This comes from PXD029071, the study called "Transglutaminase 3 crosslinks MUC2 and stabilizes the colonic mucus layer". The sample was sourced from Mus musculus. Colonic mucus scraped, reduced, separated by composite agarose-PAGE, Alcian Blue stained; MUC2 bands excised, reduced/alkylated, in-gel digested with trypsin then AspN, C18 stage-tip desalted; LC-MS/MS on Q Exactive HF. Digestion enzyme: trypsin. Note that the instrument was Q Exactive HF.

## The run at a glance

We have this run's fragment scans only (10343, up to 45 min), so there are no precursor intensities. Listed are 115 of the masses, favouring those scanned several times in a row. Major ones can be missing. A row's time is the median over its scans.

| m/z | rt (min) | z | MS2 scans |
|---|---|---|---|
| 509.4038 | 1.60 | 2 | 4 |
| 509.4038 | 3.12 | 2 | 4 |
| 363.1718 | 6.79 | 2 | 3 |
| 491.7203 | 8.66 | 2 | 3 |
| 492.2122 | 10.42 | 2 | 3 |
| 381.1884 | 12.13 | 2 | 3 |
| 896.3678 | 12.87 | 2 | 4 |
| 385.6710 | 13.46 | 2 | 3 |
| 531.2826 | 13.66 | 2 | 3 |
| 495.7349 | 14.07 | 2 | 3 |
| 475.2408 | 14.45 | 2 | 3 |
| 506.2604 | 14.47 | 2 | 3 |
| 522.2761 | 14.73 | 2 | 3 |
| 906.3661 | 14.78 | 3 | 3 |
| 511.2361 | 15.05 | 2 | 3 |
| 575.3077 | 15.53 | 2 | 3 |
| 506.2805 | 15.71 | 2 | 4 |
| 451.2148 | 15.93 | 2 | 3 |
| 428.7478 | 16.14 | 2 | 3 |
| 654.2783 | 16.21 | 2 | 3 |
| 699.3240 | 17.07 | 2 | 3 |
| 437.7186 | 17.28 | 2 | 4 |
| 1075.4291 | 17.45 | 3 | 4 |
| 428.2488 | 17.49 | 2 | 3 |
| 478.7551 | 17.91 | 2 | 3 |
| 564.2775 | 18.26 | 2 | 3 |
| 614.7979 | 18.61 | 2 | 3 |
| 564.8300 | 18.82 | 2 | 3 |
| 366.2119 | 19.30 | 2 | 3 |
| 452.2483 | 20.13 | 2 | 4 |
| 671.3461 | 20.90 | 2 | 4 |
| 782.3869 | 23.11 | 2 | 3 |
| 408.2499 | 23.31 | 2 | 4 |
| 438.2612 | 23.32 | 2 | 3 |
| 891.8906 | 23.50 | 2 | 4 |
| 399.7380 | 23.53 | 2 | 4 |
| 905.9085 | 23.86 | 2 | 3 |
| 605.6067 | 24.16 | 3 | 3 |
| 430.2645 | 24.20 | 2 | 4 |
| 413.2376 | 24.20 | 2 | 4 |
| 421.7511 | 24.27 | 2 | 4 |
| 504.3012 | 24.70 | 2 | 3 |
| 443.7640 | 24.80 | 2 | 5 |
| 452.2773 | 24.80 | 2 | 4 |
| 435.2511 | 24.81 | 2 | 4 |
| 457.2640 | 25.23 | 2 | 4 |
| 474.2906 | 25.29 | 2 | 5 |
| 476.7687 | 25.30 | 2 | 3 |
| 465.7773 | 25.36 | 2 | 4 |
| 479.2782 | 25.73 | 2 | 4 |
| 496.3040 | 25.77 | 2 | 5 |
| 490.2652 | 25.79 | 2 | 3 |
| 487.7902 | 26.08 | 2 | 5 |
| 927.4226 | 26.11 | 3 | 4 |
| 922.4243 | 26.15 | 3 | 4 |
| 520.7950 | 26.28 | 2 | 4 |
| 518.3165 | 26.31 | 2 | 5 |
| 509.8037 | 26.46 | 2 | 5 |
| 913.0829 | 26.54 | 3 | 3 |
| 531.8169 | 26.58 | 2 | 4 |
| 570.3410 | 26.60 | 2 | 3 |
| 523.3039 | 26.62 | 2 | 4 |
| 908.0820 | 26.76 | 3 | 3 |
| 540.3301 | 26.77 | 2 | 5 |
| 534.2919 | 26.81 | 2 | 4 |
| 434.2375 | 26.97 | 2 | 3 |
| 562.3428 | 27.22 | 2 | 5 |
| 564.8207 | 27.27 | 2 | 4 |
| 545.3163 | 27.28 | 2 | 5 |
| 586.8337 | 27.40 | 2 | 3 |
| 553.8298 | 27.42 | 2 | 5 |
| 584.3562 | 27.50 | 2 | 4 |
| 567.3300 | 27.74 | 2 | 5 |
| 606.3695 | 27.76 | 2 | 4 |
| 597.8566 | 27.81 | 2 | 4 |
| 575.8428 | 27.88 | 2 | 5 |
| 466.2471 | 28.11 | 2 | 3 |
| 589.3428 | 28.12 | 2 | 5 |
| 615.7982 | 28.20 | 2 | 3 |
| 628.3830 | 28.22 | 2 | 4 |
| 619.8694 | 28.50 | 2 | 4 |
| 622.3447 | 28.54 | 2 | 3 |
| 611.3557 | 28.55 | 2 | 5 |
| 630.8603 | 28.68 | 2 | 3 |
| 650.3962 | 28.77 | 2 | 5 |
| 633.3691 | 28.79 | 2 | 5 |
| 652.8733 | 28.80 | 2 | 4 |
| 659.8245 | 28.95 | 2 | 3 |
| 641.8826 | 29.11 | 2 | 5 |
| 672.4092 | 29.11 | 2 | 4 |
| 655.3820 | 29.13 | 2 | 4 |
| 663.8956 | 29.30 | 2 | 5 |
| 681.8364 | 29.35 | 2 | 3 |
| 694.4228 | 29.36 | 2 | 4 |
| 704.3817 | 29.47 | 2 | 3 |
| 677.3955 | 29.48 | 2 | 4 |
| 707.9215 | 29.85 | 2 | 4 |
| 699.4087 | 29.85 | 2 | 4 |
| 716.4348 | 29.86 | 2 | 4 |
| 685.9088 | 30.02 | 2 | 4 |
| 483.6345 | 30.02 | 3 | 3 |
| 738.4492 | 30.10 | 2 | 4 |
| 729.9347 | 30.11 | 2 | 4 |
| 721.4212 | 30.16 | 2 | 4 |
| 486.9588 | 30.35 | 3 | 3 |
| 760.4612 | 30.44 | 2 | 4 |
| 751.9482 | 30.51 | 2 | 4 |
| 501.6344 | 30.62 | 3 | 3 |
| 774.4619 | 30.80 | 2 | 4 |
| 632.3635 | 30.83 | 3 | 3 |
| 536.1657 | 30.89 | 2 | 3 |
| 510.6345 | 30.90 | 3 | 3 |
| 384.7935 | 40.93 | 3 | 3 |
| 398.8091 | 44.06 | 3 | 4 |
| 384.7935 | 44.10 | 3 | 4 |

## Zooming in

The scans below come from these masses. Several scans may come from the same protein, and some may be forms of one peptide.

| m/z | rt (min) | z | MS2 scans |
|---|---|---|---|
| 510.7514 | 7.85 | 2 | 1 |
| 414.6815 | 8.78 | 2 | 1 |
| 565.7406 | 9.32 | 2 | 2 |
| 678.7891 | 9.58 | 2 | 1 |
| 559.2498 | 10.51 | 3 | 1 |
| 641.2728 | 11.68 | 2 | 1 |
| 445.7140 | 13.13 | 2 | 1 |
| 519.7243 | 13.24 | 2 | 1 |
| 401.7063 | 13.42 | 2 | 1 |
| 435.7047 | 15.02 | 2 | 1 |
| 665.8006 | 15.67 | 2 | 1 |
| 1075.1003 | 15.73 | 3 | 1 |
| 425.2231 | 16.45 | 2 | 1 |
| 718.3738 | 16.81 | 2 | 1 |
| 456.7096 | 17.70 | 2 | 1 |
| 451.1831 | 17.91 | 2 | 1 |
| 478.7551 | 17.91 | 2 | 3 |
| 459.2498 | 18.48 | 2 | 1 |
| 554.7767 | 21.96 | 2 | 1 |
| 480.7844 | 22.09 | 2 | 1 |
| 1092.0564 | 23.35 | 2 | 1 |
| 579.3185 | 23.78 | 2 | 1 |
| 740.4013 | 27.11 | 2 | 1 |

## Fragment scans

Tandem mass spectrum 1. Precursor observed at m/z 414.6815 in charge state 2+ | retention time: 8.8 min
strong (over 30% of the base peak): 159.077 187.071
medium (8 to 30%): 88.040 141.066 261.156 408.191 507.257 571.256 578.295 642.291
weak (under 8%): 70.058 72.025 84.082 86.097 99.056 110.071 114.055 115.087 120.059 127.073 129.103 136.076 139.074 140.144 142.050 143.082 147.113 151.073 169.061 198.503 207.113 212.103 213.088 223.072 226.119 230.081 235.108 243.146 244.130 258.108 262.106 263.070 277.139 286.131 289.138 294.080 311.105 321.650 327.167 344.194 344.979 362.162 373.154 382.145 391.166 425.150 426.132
First choice: DAAYM[+15.9949]NK - secure, 99%
Peak labels:
mz,ion
147.113,y1 +K
261.156,y2 +N
408.191,y3 +M[+15.9949]
571.256,y4 +Y
286.131,y4²⁺
642.291,y5 +A
321.650,y5²⁺
187.071,b2 +DA
258.108,b3 +A
129.103,y1-H2O
243.146,y2-H2O
244.130,y2-NH3
344.194,y3-CH4SO
391.166,y3-NH3
507.257,y4-CH4SO
578.295,y5-CH4SO
169.061,b2-H2O
88.040,a1
159.077,a2
115.087,int(AA-CO)
143.082,int(AA)
207.113,int(AY-CO)
235.108,int(AY)
311.105,int(YM[+15.9949])
382.145,int(AYM[+15.9949])
425.150,int(YM[+15.9949]N)
84.082,imm(K-NH3)
136.076,imm(Y)

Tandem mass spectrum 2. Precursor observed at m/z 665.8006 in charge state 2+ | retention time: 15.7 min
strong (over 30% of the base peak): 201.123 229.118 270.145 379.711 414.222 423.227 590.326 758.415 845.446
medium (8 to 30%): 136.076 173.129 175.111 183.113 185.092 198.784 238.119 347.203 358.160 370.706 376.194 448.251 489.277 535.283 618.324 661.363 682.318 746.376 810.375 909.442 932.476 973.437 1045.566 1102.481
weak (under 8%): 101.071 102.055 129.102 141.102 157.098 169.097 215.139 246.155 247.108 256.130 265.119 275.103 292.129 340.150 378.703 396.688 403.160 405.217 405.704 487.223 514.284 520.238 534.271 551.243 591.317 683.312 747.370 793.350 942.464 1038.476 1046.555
First choice: DLEYQM[+15.9949]STTAR - secure, 99%
Peak labels:
mz,ion
246.155,y2 +AR
347.203,y3 +T
448.251,y4 +T
535.283,y5 +S
682.318,y6 +M[+15.9949]
810.375,y7 +Q
973.437,y8 +Y
487.223,y8²⁺
1102.481,y9 +E
229.118,b2 +DL
358.160,b3 +E
618.324,y6-CH4SO
746.376,y7-CH4SO
793.350,y7-NH3
396.688,y7-H2O²⁺
909.442,y8-CH4SO
1038.476,y9-CH4SO
340.150,b3-H2O
201.123,a2
101.071,imm(Q)
102.055,imm(E)
136.076,imm(Y)

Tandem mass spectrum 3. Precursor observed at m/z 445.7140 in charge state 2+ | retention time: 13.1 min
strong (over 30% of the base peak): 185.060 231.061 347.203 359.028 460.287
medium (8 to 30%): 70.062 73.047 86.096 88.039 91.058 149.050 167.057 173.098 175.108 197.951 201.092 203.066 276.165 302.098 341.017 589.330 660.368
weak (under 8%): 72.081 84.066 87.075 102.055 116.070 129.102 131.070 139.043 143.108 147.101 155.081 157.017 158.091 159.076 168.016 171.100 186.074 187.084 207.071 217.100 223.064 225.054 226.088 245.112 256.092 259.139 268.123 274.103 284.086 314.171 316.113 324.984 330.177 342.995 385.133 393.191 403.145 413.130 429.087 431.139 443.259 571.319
First choice: DDAELATR - secure, 99%
Peak labels:
mz,ion
276.165,y2 +TR
347.203,y3 +A
460.287,y4 +L
589.330,y5 +E
660.368,y6 +A
231.061,b2 +DD
302.098,b3 +A
431.139,b4 +E
158.091,y1-NH3
259.139,y2-NH3
330.177,y3-NH3
443.259,y4-NH3
571.319,y5-H2O
284.086,b3-H2O
413.130,b4-H2O
88.039,a1
203.066,a2
274.103,a3
403.145,a4
314.171,int(AEL)
316.113,int(DAE)
86.096,imm(L/I)
102.055,imm(E)

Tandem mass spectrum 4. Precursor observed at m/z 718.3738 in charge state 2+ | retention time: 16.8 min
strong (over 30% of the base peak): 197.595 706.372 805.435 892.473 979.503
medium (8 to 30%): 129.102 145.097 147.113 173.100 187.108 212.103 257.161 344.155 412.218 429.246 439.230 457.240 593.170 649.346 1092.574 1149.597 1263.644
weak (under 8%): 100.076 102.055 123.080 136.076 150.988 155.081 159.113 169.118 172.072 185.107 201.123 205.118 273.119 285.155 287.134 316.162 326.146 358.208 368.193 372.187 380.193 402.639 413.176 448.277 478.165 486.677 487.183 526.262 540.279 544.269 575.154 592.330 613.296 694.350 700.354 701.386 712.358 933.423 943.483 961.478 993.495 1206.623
First choice: ATGGGLSSVGGGSSTIK - secure, 99%
Peak labels:
mz,ion
147.113,y1 +K
448.277,y4 +STI
592.330,y6 +GS
649.346,y7 +G
706.372,y8 +G
805.435,y9 +V
892.473,y10 +S
979.503,y11 +S
1092.574,y12 +L
1149.597,y13 +G
1206.623,y14 +G
1263.644,y15 +G
287.134,b4
344.155,b5 +G
457.240,b6 +L
544.269,b7 +S
129.102,y1-H2O
961.478,y11-H2O
155.081,b2-H2O
212.103,b3-H2O
326.146,b5-H2O
439.230,b6-H2O
526.262,b7-H2O
613.296,b8-H2O
712.358,b9-H2O
145.097,a2
316.162,a5
429.246,a6
159.113,int(SV-CO)
172.072,int(GGG)
187.108,int(SV)
201.123,int(LS)
273.119,int(TGGG)
285.155,int(GGGL)

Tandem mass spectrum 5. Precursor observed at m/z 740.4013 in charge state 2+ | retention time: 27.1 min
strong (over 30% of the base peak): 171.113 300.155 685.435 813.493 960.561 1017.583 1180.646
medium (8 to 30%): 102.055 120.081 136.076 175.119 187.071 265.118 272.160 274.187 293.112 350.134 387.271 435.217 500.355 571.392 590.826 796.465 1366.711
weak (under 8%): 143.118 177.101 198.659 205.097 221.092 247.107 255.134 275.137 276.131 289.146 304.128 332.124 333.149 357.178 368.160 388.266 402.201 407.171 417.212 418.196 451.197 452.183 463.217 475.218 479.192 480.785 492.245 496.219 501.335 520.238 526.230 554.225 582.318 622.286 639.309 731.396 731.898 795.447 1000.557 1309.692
First choice: LGEYGFQNAILVR - uncertain, 50%; LGEYGFQNALIVR - uncertain, 50%
The sequence fits with Ile and with Leu.
Peak labels (first sequence):
mz,ion
175.119,y1 +R
274.187,y2 +V
387.271,y3 +L
500.355,y4 +I
571.392,y5 +A
685.435,y6 +N
813.493,y7 +Q
960.561,y8 +F
480.785,y8²⁺
1017.583,y9 +G
1180.646,y10 +Y
590.826,y10²⁺
1309.692,y11 +E
1366.711,y12 +G
171.113,b2 +LG
300.155,b3 +E
463.217,b4 +Y
520.238,b5 +G
796.465,y7-NH3
1000.557,y9-NH3
582.318,y10-NH3²⁺
143.118,a2
272.160,a3
492.245,a5
731.396,parent-H2O²⁺
177.101,int(GF-CO)
187.071,int(GE)
205.097,int(GF)
221.092,int(YG)
265.118,int(EY-CO)
293.112,int(EY)
332.124,int(GEY-H2O)
350.134,int(GEY)
368.160,int(YGF)
496.219,int(YGFQ)
102.055,imm(E)
120.081,imm(F)
136.076,imm(Y)
731.898,parent-H2O²⁺ M+1

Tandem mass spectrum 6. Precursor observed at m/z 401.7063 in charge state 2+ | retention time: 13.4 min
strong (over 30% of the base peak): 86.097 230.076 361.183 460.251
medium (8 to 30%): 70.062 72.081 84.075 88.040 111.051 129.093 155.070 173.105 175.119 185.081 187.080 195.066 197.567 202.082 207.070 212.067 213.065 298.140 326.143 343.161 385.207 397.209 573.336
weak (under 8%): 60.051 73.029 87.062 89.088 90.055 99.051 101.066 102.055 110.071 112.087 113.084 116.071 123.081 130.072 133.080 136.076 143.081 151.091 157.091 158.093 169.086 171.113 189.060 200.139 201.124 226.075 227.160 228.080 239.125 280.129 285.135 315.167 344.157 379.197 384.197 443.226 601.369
First choice: DNIVGER - probable, 85%; another sequence or form - outside chance, 15%
Peak labels:
mz,ion
175.119,y1 +R
361.183,y3 +GE
460.251,y4 +V
573.336,y5 +I
230.076,b2 +DN
343.161,b3 +I
158.093,y1-NH3
344.157,y3-NH3
443.226,y4-NH3
212.067,b2-H2O
88.040,a1
202.082,a2
315.167,a3
72.081,imm(V)
86.097,imm(L/I)
102.055,imm(E)
112.087,imm(R-NH3)

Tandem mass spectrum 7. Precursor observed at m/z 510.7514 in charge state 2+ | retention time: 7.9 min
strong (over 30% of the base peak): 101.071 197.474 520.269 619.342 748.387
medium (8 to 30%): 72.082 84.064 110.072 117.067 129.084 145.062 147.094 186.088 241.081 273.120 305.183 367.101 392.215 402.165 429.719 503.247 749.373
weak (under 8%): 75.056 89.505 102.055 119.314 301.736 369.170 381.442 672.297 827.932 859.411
First choice: SGQEVQSSAK - secure, 99%
Peak labels:
mz,ion
305.183,y3 +SAK
392.215,y4 +S
520.269,y5 +Q
619.342,y6 +V
748.387,y7 +E
145.062,b2 +SG
273.120,b3 +Q
402.165,b4 +E
503.247,y5-NH3
859.411,y8-NH3
429.719,y8-H2O²⁺
117.067,a2
186.088,int(GQ)
72.082,imm(V)
101.071,imm(Q)
102.055,imm(E)

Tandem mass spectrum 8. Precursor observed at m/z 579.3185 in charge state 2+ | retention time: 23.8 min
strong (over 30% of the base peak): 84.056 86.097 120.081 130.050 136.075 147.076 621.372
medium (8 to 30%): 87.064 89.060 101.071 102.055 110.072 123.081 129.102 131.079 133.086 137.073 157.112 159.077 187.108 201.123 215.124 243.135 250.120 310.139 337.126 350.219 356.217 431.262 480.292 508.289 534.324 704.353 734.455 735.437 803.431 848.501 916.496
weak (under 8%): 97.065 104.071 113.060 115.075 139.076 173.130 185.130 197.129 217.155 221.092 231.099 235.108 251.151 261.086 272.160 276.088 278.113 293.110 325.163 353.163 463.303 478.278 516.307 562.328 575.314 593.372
First choice: SAIVHLINYQ - secure, 99%
Peak labels:
mz,ion
147.076,y1 +Q
310.139,y2 +Y
159.077,b2 +SA
272.160,b3 +I
508.289,b5 +VH
621.372,b6 +L
734.455,b7 +I
848.501,b8 +N
130.050,y1-NH3
293.110,y2-NH3
131.079,a2
480.292,a5
185.130,int(AI)
250.120,int(NY-CO)
251.151,int(HL)
278.113,int(NY)
350.219,int(IVH)
463.303,int(IVHL)
478.278,int(HLIN)
86.097,imm(L/I)
101.071,imm(Q)
110.072,imm(H)
136.075,imm(Y)

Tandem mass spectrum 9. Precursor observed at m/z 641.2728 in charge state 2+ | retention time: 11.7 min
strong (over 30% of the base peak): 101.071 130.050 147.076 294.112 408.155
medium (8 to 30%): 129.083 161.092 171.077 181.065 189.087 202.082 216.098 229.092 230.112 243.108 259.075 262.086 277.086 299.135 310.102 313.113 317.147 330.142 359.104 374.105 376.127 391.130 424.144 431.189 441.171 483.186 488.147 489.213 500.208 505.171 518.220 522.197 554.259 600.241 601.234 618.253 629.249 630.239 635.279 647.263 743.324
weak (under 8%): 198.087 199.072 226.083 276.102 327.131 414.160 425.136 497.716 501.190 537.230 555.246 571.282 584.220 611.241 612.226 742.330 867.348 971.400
First choice: TSQNSELNNM[+15.9949]Q - secure, 99%
Peak labels:
mz,ion
147.076,y1 +Q
294.112,y2 +M[+15.9949]
408.155,y3 +N
522.197,y4 +N
635.279,y5 +L
189.087,b2 +TS
317.147,b3 +Q
431.189,b4 +N
518.220,b5 +S
647.263,b6 +E
130.050,y1-NH3
230.112,y2-CH4SO
276.102,y2-H2O
277.086,y2-NH3
391.130,y3-NH3
505.171,y4-NH3
571.282,y5-CH4SO
618.253,y5-NH3
171.077,b2-H2O
299.135,b3-H2O
414.160,b4-NH3
500.208,b5-H2O
501.190,b5-NH3
629.249,b6-H2O
630.239,b6-NH3
742.330,b7-H2O
743.324,b7-NH3
971.400,b9-NH3
161.092,a2
198.087,int(SQ-H2O)
202.082,int(NS)
216.098,int(SQ)
229.092,int(NN)
243.108,int(QN)
262.086,int(NM[+15.9949])
330.142,int(SQN)
376.127,int(NNM[+15.9949])
489.213,int(LNNM[+15.9949])
101.071,imm(Q)

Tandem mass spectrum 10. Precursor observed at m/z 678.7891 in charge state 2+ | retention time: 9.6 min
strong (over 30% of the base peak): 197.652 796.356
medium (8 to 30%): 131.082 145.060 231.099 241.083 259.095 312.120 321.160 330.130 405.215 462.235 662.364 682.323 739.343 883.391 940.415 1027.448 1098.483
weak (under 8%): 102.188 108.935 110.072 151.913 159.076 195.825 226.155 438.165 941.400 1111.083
First choice: EEASGSGGGYGGGSGK - secure, 99%
Peak labels:
mz,ion
405.215,y5
462.235,y6 +G
682.323,y8 +GY
739.343,y9 +G
796.356,y10 +G
883.391,y11 +S
940.415,y12 +G
1027.448,y13 +S
1098.483,y14 +A
259.095,b2 +EE
330.130,b3 +A
241.083,b2-H2O
312.120,b3-H2O
231.099,a2
131.082,int(AS-CO)
145.060,int(SG)
159.076,int(AS)

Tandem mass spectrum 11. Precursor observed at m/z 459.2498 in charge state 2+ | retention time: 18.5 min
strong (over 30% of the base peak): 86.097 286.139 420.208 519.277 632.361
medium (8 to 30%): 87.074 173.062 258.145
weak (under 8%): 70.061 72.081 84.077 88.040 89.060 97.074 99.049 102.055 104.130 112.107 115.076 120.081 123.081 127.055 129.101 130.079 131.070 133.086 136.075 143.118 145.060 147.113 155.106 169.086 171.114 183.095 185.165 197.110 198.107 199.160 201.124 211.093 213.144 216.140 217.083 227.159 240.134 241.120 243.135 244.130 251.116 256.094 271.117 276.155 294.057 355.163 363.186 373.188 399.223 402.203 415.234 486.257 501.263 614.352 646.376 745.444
First choice: DGLLVGSEK - secure, 99%
Peak labels:
mz,ion
147.113,y1 +K
276.155,y2 +E
363.186,y3 +S
420.208,y4 +G
519.277,y5 +V
632.361,y6 +L
745.444,y7 +L
286.139,b3 +DGL
399.223,b4 +L
129.101,y1-H2O
402.203,y4-H2O
501.263,y5-H2O
614.352,y6-H2O
88.040,a1
145.060,a2
258.145,a3
143.118,int(GL-CO)
171.114,int(GL)
217.083,int(SE)
244.130,int(VGS)
72.081,imm(V)
86.097,imm(L/I)
102.055,imm(E)

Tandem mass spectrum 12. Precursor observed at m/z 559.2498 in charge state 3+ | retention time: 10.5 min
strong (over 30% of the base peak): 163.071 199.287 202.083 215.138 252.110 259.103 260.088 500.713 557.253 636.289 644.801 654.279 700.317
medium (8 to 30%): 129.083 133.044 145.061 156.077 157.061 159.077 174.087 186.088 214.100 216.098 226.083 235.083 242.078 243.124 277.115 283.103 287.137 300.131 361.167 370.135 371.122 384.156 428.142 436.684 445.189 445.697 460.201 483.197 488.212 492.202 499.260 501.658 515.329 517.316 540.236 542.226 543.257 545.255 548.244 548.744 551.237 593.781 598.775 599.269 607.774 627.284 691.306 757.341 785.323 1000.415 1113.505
First choice: NHKEEM[+15.9949]SQLTGQNSG - secure, 99%
Peak labels:
mz,ion
163.071,y2 +SG
277.115,y3 +N
252.110,b2 +NH
785.323,b6
436.684,b7²⁺ +S
1000.415,b8 +Q
500.713,b8²⁺
1113.505,b9 +L
557.253,b9²⁺
607.774,b10²⁺ +T
636.289,b11²⁺ +G
700.317,b12²⁺ +Q
757.341,b13²⁺ +N
145.061,y2-H2O
259.103,y3-H2O
260.088,y3-NH3
235.083,b2-NH3
384.156,b6-H2O²⁺
492.202,b8-NH3²⁺
548.244,b9-H2O²⁺
548.744,b9-NH3²⁺
598.775,b10-H2O²⁺
599.269,b10-NH3²⁺
627.284,b11-H2O²⁺
691.306,b12-H2O²⁺
159.077,int(TG)
174.087,int(NS-CO)
186.088,int(GQ)
202.083,int(NS)
215.138,int(LT)
216.098,int(SQ)
287.137,int(TGQ)
300.131,int(GQN)

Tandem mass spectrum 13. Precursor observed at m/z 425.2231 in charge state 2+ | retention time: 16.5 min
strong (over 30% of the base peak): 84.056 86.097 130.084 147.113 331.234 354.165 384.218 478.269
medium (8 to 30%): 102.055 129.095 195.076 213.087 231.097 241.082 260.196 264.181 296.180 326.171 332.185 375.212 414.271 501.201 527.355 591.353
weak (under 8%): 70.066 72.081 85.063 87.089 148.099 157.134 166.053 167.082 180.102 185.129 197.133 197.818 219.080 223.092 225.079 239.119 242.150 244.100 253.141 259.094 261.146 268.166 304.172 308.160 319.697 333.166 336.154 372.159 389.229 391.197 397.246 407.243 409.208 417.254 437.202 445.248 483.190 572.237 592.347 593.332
First choice: EEIM[+15.9949]ALK - uncertain, 50%; EELM[+15.9949]ALK - uncertain, 50%
The sequence fits with Ile and with Leu.
Peak labels (first sequence):
mz,ion
147.113,y1 +K
260.196,y2 +L
331.234,y3 +A
478.269,y4 +M[+15.9949]
591.353,y5 +I
296.180,y5²⁺
259.094,b2 +EE
130.084,y1-NH3
414.271,y4-CH4SO
527.355,y5-CH4SO
264.181,y5-CH4SO²⁺
241.082,b2-H2O
354.165,b3-H2O
501.201,b4-H2O
572.237,b5-H2O
102.055,a1
231.097,a2
157.134,int(AL-CO)
185.129,int(AL)
219.080,int(M[+15.9949]A)
445.248,int(IM[+15.9949]AL)
86.097,imm(L/I)

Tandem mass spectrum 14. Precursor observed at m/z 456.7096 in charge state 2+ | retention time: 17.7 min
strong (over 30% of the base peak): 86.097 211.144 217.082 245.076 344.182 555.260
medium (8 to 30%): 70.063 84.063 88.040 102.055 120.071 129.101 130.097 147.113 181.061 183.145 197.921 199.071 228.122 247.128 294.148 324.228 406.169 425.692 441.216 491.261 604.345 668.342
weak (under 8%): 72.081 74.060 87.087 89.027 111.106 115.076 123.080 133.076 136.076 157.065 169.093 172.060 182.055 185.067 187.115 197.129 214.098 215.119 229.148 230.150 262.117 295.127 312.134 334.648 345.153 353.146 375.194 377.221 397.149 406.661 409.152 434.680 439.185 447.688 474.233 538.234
First choice: DEINFM[+15.9949]K - secure, 99%
Peak labels:
mz,ion
147.113,y1 +K
294.148,y2 +M[+15.9949]
441.216,y3 +F
555.260,y4 +N
668.342,y5 +I
245.076,b2 +DE
129.101,y1-H2O
230.150,y2-CH4SO
491.261,y4-CH4SO
538.234,y4-NH3
604.345,y5-CH4SO
88.040,a1
217.082,a2
262.117,int(NF)
409.152,int(NFM[+15.9949])
86.097,imm(L/I)
102.055,imm(E)

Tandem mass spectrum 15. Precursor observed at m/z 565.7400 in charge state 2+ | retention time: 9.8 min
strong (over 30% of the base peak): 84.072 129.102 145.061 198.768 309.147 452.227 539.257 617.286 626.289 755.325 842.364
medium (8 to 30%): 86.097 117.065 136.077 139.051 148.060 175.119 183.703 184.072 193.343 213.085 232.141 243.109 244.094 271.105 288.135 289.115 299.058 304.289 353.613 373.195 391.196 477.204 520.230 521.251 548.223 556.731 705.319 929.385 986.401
First choice: GSGSSQ[+0.9840]SSGYGR - secure, 99%
Peak labels:
mz,ion
175.119,y1 +R
232.141,y2 +G
452.227,y4 +GY
539.257,y5 +S
626.289,y6 +S
755.325,y7 +Q[+0.9840]
842.364,y8 +S
929.385,y9 +S
986.401,y10 +G
145.061,b2 +GS
289.115,b4 +GS
521.251,y5-H2O
184.072,b3-H2O
271.105,b4-H2O
117.065,a2
556.731,parent-H2O²⁺
136.077,imm(Y)

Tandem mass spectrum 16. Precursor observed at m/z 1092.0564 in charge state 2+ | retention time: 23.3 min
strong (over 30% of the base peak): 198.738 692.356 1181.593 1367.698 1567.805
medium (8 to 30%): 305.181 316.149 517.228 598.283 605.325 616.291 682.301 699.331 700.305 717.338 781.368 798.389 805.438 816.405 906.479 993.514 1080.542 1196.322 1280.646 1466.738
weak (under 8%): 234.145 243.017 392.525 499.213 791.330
First choice: DLSSNVTVSVTSSTISSNVASK - secure, 99%
Peak labels:
mz,ion
234.145,y2 +SK
305.181,y3 +A
605.325,y6 +SNV
692.356,y7 +S
805.438,y8 +I
906.479,y9 +T
993.514,y10 +S
1080.542,y11 +S
1181.593,y12 +T
1280.646,y13 +V
1367.698,y14 +S
1567.805,y16 +TV
316.149,b3 +DLS
517.228,b5 +SN
616.291,b6 +V
717.338,b7 +T
816.405,b8 +V
499.213,b5-H2O
598.283,b6-H2O
699.331,b7-H2O
700.305,b7-NH3
798.389,b8-H2O

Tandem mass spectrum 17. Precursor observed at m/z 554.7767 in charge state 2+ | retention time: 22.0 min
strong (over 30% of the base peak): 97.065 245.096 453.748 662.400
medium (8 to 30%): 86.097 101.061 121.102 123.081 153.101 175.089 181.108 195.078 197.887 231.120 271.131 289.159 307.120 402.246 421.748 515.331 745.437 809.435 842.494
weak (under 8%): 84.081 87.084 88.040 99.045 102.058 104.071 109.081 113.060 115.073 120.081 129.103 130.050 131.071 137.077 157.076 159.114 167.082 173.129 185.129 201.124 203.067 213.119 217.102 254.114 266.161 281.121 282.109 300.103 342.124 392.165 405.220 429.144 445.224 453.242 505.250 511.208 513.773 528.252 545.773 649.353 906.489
First choice: DSPM[+15.9949]FIINR - secure, 99%
Peak labels:
mz,ion
289.159,y2 +NR
402.246,y3 +I
515.331,y4 +I
662.400,y5 +F
809.435,y6 +M[+15.9949]
405.220,y6²⁺
906.489,y7 +P
453.748,y7²⁺
203.067,b2 +DS
745.437,y6-CH4SO
842.494,y7-CH4SO
421.748,y7-CH4SO²⁺
282.109,b3-H2O
429.144,b4-H2O
88.040,a1
545.773,parent-H2O²⁺
217.102,int(PM[+15.9949]-CO)
245.096,int(PM[+15.9949])
392.165,int(PM[+15.9949]F)
505.250,int(PM[+15.9949]FI)
86.097,imm(L/I)
120.081,imm(F)

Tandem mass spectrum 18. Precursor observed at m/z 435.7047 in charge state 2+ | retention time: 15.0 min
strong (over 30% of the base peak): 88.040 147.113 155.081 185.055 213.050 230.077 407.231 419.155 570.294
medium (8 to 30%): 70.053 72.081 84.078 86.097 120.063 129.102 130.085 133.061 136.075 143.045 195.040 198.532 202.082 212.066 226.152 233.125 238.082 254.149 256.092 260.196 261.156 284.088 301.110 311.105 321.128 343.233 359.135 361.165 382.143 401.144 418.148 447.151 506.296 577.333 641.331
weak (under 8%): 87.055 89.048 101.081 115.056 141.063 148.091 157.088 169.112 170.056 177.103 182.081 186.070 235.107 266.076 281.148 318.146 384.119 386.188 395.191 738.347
First choice: DNAYM[+15.9949]IK - secure, 99%
Peak labels:
mz,ion
147.113,y1 +K
260.196,y2 +I
407.231,y3 +M[+15.9949]
570.294,y4 +Y
641.331,y5 +A
230.077,b2 +DN
301.110,b3 +A
129.102,y1-H2O
130.085,y1-NH3
343.233,y3-CH4SO
506.296,y4-CH4SO
577.333,y5-CH4SO
738.347,y6-NH3
212.066,b2-H2O
213.050,b2-NH3
284.088,b3-NH3
447.151,b4-NH3
88.040,a1
202.082,a2
235.107,int(AY)
311.105,int(YM[+15.9949])
382.143,int(AYM[+15.9949])
86.097,imm(L/I)
87.055,imm(N)
136.075,imm(Y)

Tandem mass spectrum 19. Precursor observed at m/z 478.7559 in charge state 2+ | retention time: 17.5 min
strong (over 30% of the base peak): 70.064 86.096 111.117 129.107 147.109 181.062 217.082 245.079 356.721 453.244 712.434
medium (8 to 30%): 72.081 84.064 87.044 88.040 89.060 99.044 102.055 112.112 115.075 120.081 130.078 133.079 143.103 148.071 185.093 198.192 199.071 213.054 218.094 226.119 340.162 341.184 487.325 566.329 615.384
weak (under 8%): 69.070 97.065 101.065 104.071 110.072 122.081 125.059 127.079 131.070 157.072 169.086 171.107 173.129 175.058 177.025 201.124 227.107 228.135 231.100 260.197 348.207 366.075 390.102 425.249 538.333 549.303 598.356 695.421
First choice: DEPQNLIK - probable, 90%
Peak labels:
mz,ion
260.197,y2 +IK
487.325,y4 +NL
615.384,y5 +Q
712.434,y6 +P
356.721,y6²⁺
245.079,b2 +DE
598.356,y5-NH3
348.207,y6-NH3²⁺
88.040,a1
217.082,a2
226.119,int(PQ)
228.135,int(NL)
340.162,int(PQN)
453.244,int(PQNL)
566.329,int(PQNLI)
70.064,imm(P)
86.096,imm(L/I)
102.055,imm(E)

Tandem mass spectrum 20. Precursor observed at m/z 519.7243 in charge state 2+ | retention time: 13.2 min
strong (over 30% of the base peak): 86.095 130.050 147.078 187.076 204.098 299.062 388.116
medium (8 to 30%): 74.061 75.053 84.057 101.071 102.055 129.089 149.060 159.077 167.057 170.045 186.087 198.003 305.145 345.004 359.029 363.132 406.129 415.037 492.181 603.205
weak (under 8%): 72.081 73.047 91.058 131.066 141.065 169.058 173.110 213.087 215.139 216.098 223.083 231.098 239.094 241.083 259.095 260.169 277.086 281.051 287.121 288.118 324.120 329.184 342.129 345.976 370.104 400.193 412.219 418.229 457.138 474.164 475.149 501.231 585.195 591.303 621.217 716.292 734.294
First choice: EEM[+15.9949]SQLTGQ - secure, 99%
Peak labels:
mz,ion
147.078,y1 +Q
204.098,y2 +G
305.145,y3 +T
418.229,y4 +L
259.095,b2 +EE
406.129,b3 +M[+15.9949]
621.217,b5 +SQ
734.294,b6 +L
130.050,y1-NH3
186.087,y2-H2O
288.118,y3-NH3
241.083,b2-H2O
342.129,b3-CH4SO
388.116,b3-H2O
475.149,b4-H2O
603.205,b5-H2O
716.292,b6-H2O
102.055,a1
231.098,a2
141.065,int(TG-H2O)
159.077,int(TG)
215.139,int(LT)
216.098,int(SQ)
277.086,int(EM[+15.9949])
329.184,int(SQL)
363.132,int(M[+15.9949]SQ)
74.061,imm(T)
86.095,imm(L/I)
101.071,imm(Q)

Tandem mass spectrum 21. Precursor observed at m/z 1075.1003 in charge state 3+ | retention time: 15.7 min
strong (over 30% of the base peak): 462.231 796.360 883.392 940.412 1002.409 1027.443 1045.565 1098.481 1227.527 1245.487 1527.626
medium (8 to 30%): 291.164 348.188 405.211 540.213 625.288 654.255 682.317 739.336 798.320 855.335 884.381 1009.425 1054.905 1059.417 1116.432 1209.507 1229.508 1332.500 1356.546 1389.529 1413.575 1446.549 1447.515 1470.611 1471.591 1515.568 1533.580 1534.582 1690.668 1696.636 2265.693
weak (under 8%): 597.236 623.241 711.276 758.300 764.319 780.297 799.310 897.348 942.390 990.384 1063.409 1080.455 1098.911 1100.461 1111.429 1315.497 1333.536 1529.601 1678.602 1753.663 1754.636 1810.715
Compared with scan 10, the neutral mass is about 1866.72 Da heavier. The peaks in common include scan 10's y6, y8, y9, y10, y11, y12, y13 and y14.
First choice: GGSGGSHGGGSGFGGESGGSYGGGEEASGSGGGYGGGSGK - secure, 99%
Peak labels:
mz,ion
291.164,y3 +SGK
348.188,y4 +G
405.211,y5 +G
462.231,y6 +G
625.288,y7 +Y
682.317,y8 +G
739.336,y9 +G
796.360,y10 +G
883.392,y11 +S
940.412,y12 +G
1027.443,y13 +S
1098.481,y14 +A
1227.527,y15 +E
1356.546,y16 +E
1413.575,y17 +G
1470.611,y18 +G
1527.626,y19 +G
764.319,y19²⁺
1690.668,y20 +Y
1111.429,y27²⁺
540.213,b7
597.236,b8 +G
654.255,b9 +G
711.276,b10 +G
798.320,b11 +S
855.335,b12 +G
1002.409,b13 +F
1059.417,b14 +G
1116.432,b15 +G
1245.487,b16 +E
623.241,b16²⁺
1332.500,b17 +S
1389.529,b18 +G
1446.549,b19 +G
1533.580,b20 +S
1696.636,b21 +Y
1753.663,b22 +G
1810.715,b23 +G
1063.409,b26²⁺ +GEE
1098.911,b27²⁺ +A
1009.425,y13-H2O
1080.455,y14-H2O
1209.507,y15-H2O
1333.536,y33-H2O²⁺
780.297,b11-H2O
1515.568,b20-H2O
758.300,b20-H2O²⁺
1534.582,b20 M+1

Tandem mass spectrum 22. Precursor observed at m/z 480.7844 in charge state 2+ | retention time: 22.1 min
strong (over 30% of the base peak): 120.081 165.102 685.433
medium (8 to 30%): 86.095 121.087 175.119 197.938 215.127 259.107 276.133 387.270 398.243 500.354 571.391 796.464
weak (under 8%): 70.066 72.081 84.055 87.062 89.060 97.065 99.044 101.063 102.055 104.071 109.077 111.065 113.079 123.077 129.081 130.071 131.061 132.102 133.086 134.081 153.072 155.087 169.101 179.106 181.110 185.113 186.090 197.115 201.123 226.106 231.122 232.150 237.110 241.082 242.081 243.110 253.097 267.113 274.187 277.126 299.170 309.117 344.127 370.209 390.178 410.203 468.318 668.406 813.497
First choice: FQNAILVR - outside chance, 35%; FQNALIVR - outside chance, 30%; FQNALLVR - outside chance, 30%
The sequence fits with Ile and with Leu.
Peak labels (first sequence):
mz,ion
175.119,y1 +R
274.187,y2 +V
387.270,y3 +L
500.354,y4 +I
571.391,y5 +A
685.433,y6 +N
813.497,y7 +Q
276.133,b2 +FQ
390.178,b3 +N
668.406,y6-NH3
796.464,y7-NH3
259.107,b2-NH3
243.110,int(QN)
299.170,int(NAI)
72.081,imm(V)
86.095,imm(L/I)
120.081,imm(F)

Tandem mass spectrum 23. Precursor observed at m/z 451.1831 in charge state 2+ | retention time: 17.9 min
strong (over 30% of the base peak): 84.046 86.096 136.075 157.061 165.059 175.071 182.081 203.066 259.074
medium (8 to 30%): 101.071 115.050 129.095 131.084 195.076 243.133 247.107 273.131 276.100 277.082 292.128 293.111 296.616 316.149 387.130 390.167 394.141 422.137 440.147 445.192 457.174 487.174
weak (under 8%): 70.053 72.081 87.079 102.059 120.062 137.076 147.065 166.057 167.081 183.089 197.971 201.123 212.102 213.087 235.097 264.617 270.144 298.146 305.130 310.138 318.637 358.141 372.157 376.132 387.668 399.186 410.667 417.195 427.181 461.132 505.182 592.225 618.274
First choice: SDLEM[+15.9949]QY - secure, 99%
Peak labels:
mz,ion
182.081,y1 +Y
310.138,y2 +Q
457.174,y3 +M[+15.9949]
203.066,b2 +SD
316.149,b3 +L
445.192,b4 +E
592.225,b5 +M[+15.9949]
292.128,y2-H2O
293.111,y2-NH3
440.147,y3-NH3
427.181,b4-H2O
175.071,a2
417.195,a4
243.133,int(LE)
259.074,int(EM[+15.9949]-H2O)
276.100,int(M[+15.9949]Q)
277.082,int(EM[+15.9949])
372.157,int(LEM[+15.9949]-H2O)
390.167,int(LEM[+15.9949])
86.096,imm(L/I)
101.071,imm(Q)
136.075,imm(Y)

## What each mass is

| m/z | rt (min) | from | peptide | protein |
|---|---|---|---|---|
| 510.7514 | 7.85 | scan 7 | SGQEVQSSAK | KRT9 of Homo sapiens (or a close relative), a contaminant |
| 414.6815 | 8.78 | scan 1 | DAAYM[+15.9949]NK | Krt5 (or a close relative), a contaminant |
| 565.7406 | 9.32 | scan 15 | GSGSSQ[+0.9840]SSGYGR | HRNR of Homo sapiens, a contaminant |
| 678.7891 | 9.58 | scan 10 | EEASGSGGGYGGGSGK | KRT9 of Homo sapiens (or a close relative), a contaminant |
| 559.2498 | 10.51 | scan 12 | NHKEEM[+15.9949]SQLTGQNSG | KRT9 of Homo sapiens (or a close relative), a contaminant |
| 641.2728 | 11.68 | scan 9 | TSQNSELNNM[+15.9949]Q | KRT2 of Homo sapiens (or a close relative), a contaminant |
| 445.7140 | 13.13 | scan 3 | DDAELATR | Jup (or a close relative) |
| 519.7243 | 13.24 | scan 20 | EEM[+15.9949]SQLTGQ | KRT9 of Homo sapiens (or a close relative), a contaminant |
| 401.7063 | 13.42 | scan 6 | DNIVGER | KRT6B of Homo sapiens (or a close relative), a contaminant |
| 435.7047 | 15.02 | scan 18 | DNAYM[+15.9949]IK | KRT2 of Homo sapiens (or a close relative), a contaminant |
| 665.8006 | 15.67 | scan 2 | DLEYQM[+15.9949]STTAR | Jup |
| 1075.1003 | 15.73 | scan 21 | GGSGGSHGGGSGFGGESGGSYGGGEEASGSGGGYGGGSGK | KRT9 of Homo sapiens (or a close relative), a contaminant |
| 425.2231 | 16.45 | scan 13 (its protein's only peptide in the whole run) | EEIM[+15.9949]ALK (I or L uncertain) | Plec (rests on one peptide) |
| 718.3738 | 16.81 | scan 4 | ATGGGLSSVGGGSSTIK | KRT6B of Homo sapiens (or a close relative), a contaminant |
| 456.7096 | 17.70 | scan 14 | DEINFM[+15.9949]K | Krt5 (or a close relative), a contaminant |
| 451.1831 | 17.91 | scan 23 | SDLEM[+15.9949]QY | KRT9 of Homo sapiens (or a close relative), a contaminant |
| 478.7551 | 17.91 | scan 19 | DEPQNLIK | ALB of Bos taurus, a contaminant |
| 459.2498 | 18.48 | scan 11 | DGLLVGSEK | KRT14 of Homo sapiens (or a close relative), a contaminant |
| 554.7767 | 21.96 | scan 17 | DSPM[+15.9949]FIINR | DSG1 of Homo sapiens (or a close relative), a contaminant |
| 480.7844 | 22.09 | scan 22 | FQNAILVR (I or L uncertain) | Alb |
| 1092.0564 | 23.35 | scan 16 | DLSSNVTVSVTSSTISSNVASK | KRT2 of Homo sapiens (or a close relative), a contaminant |
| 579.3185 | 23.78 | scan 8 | SAIVHLINYQ | Jup |
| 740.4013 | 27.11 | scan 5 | LGEYGFQNAILVR (I or L uncertain) | Alb |

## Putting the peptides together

- Scans 1 and 14: 2 peptides of Keratin, type II cytoskeletal 5 (Krt5, Q922U2), a common contaminant. These scans cover residues 274-280 and 292-298 of its 580 residues. 1 of the peptides could also come from a close relative.
- Scans 2, 3 and 8: 3 peptides of Junction plakoglobin (Jup, Q02257). These scans cover residues 71-81 and 125-142 of its 745 residues. 1 of the peptides could also come from a close relative.
- Scans 4 and 6: 2 peptides of Keratin, type II cytoskeletal 6B (KRT6B, P04259, Homo sapiens), a common contaminant. These scans cover residues 226-232 and 534-550 of its 564 residues.
- Scans 5 and 22: 2 peptides of Albumin (Alb, P07724). These scans cover residues 422-434 of its 608 residues.
- Scans 7, 10, 12, 20, 21 and 23: 6 peptides of Keratin, type I cytoskeletal 9 (KRT9, P35527, Homo sapiens), a common contaminant. These scans cover residues 272-278, 291-305, 359-368 and 580-619 of its 623 residues.
- Scans 9, 16 and 18: 3 peptides of Keratin, type II cytoskeletal 2 epidermal (KRT2, P35908, Homo sapiens), a common contaminant. These scans cover residues 248-258, 290-296 and 494-515 of its 639 residues.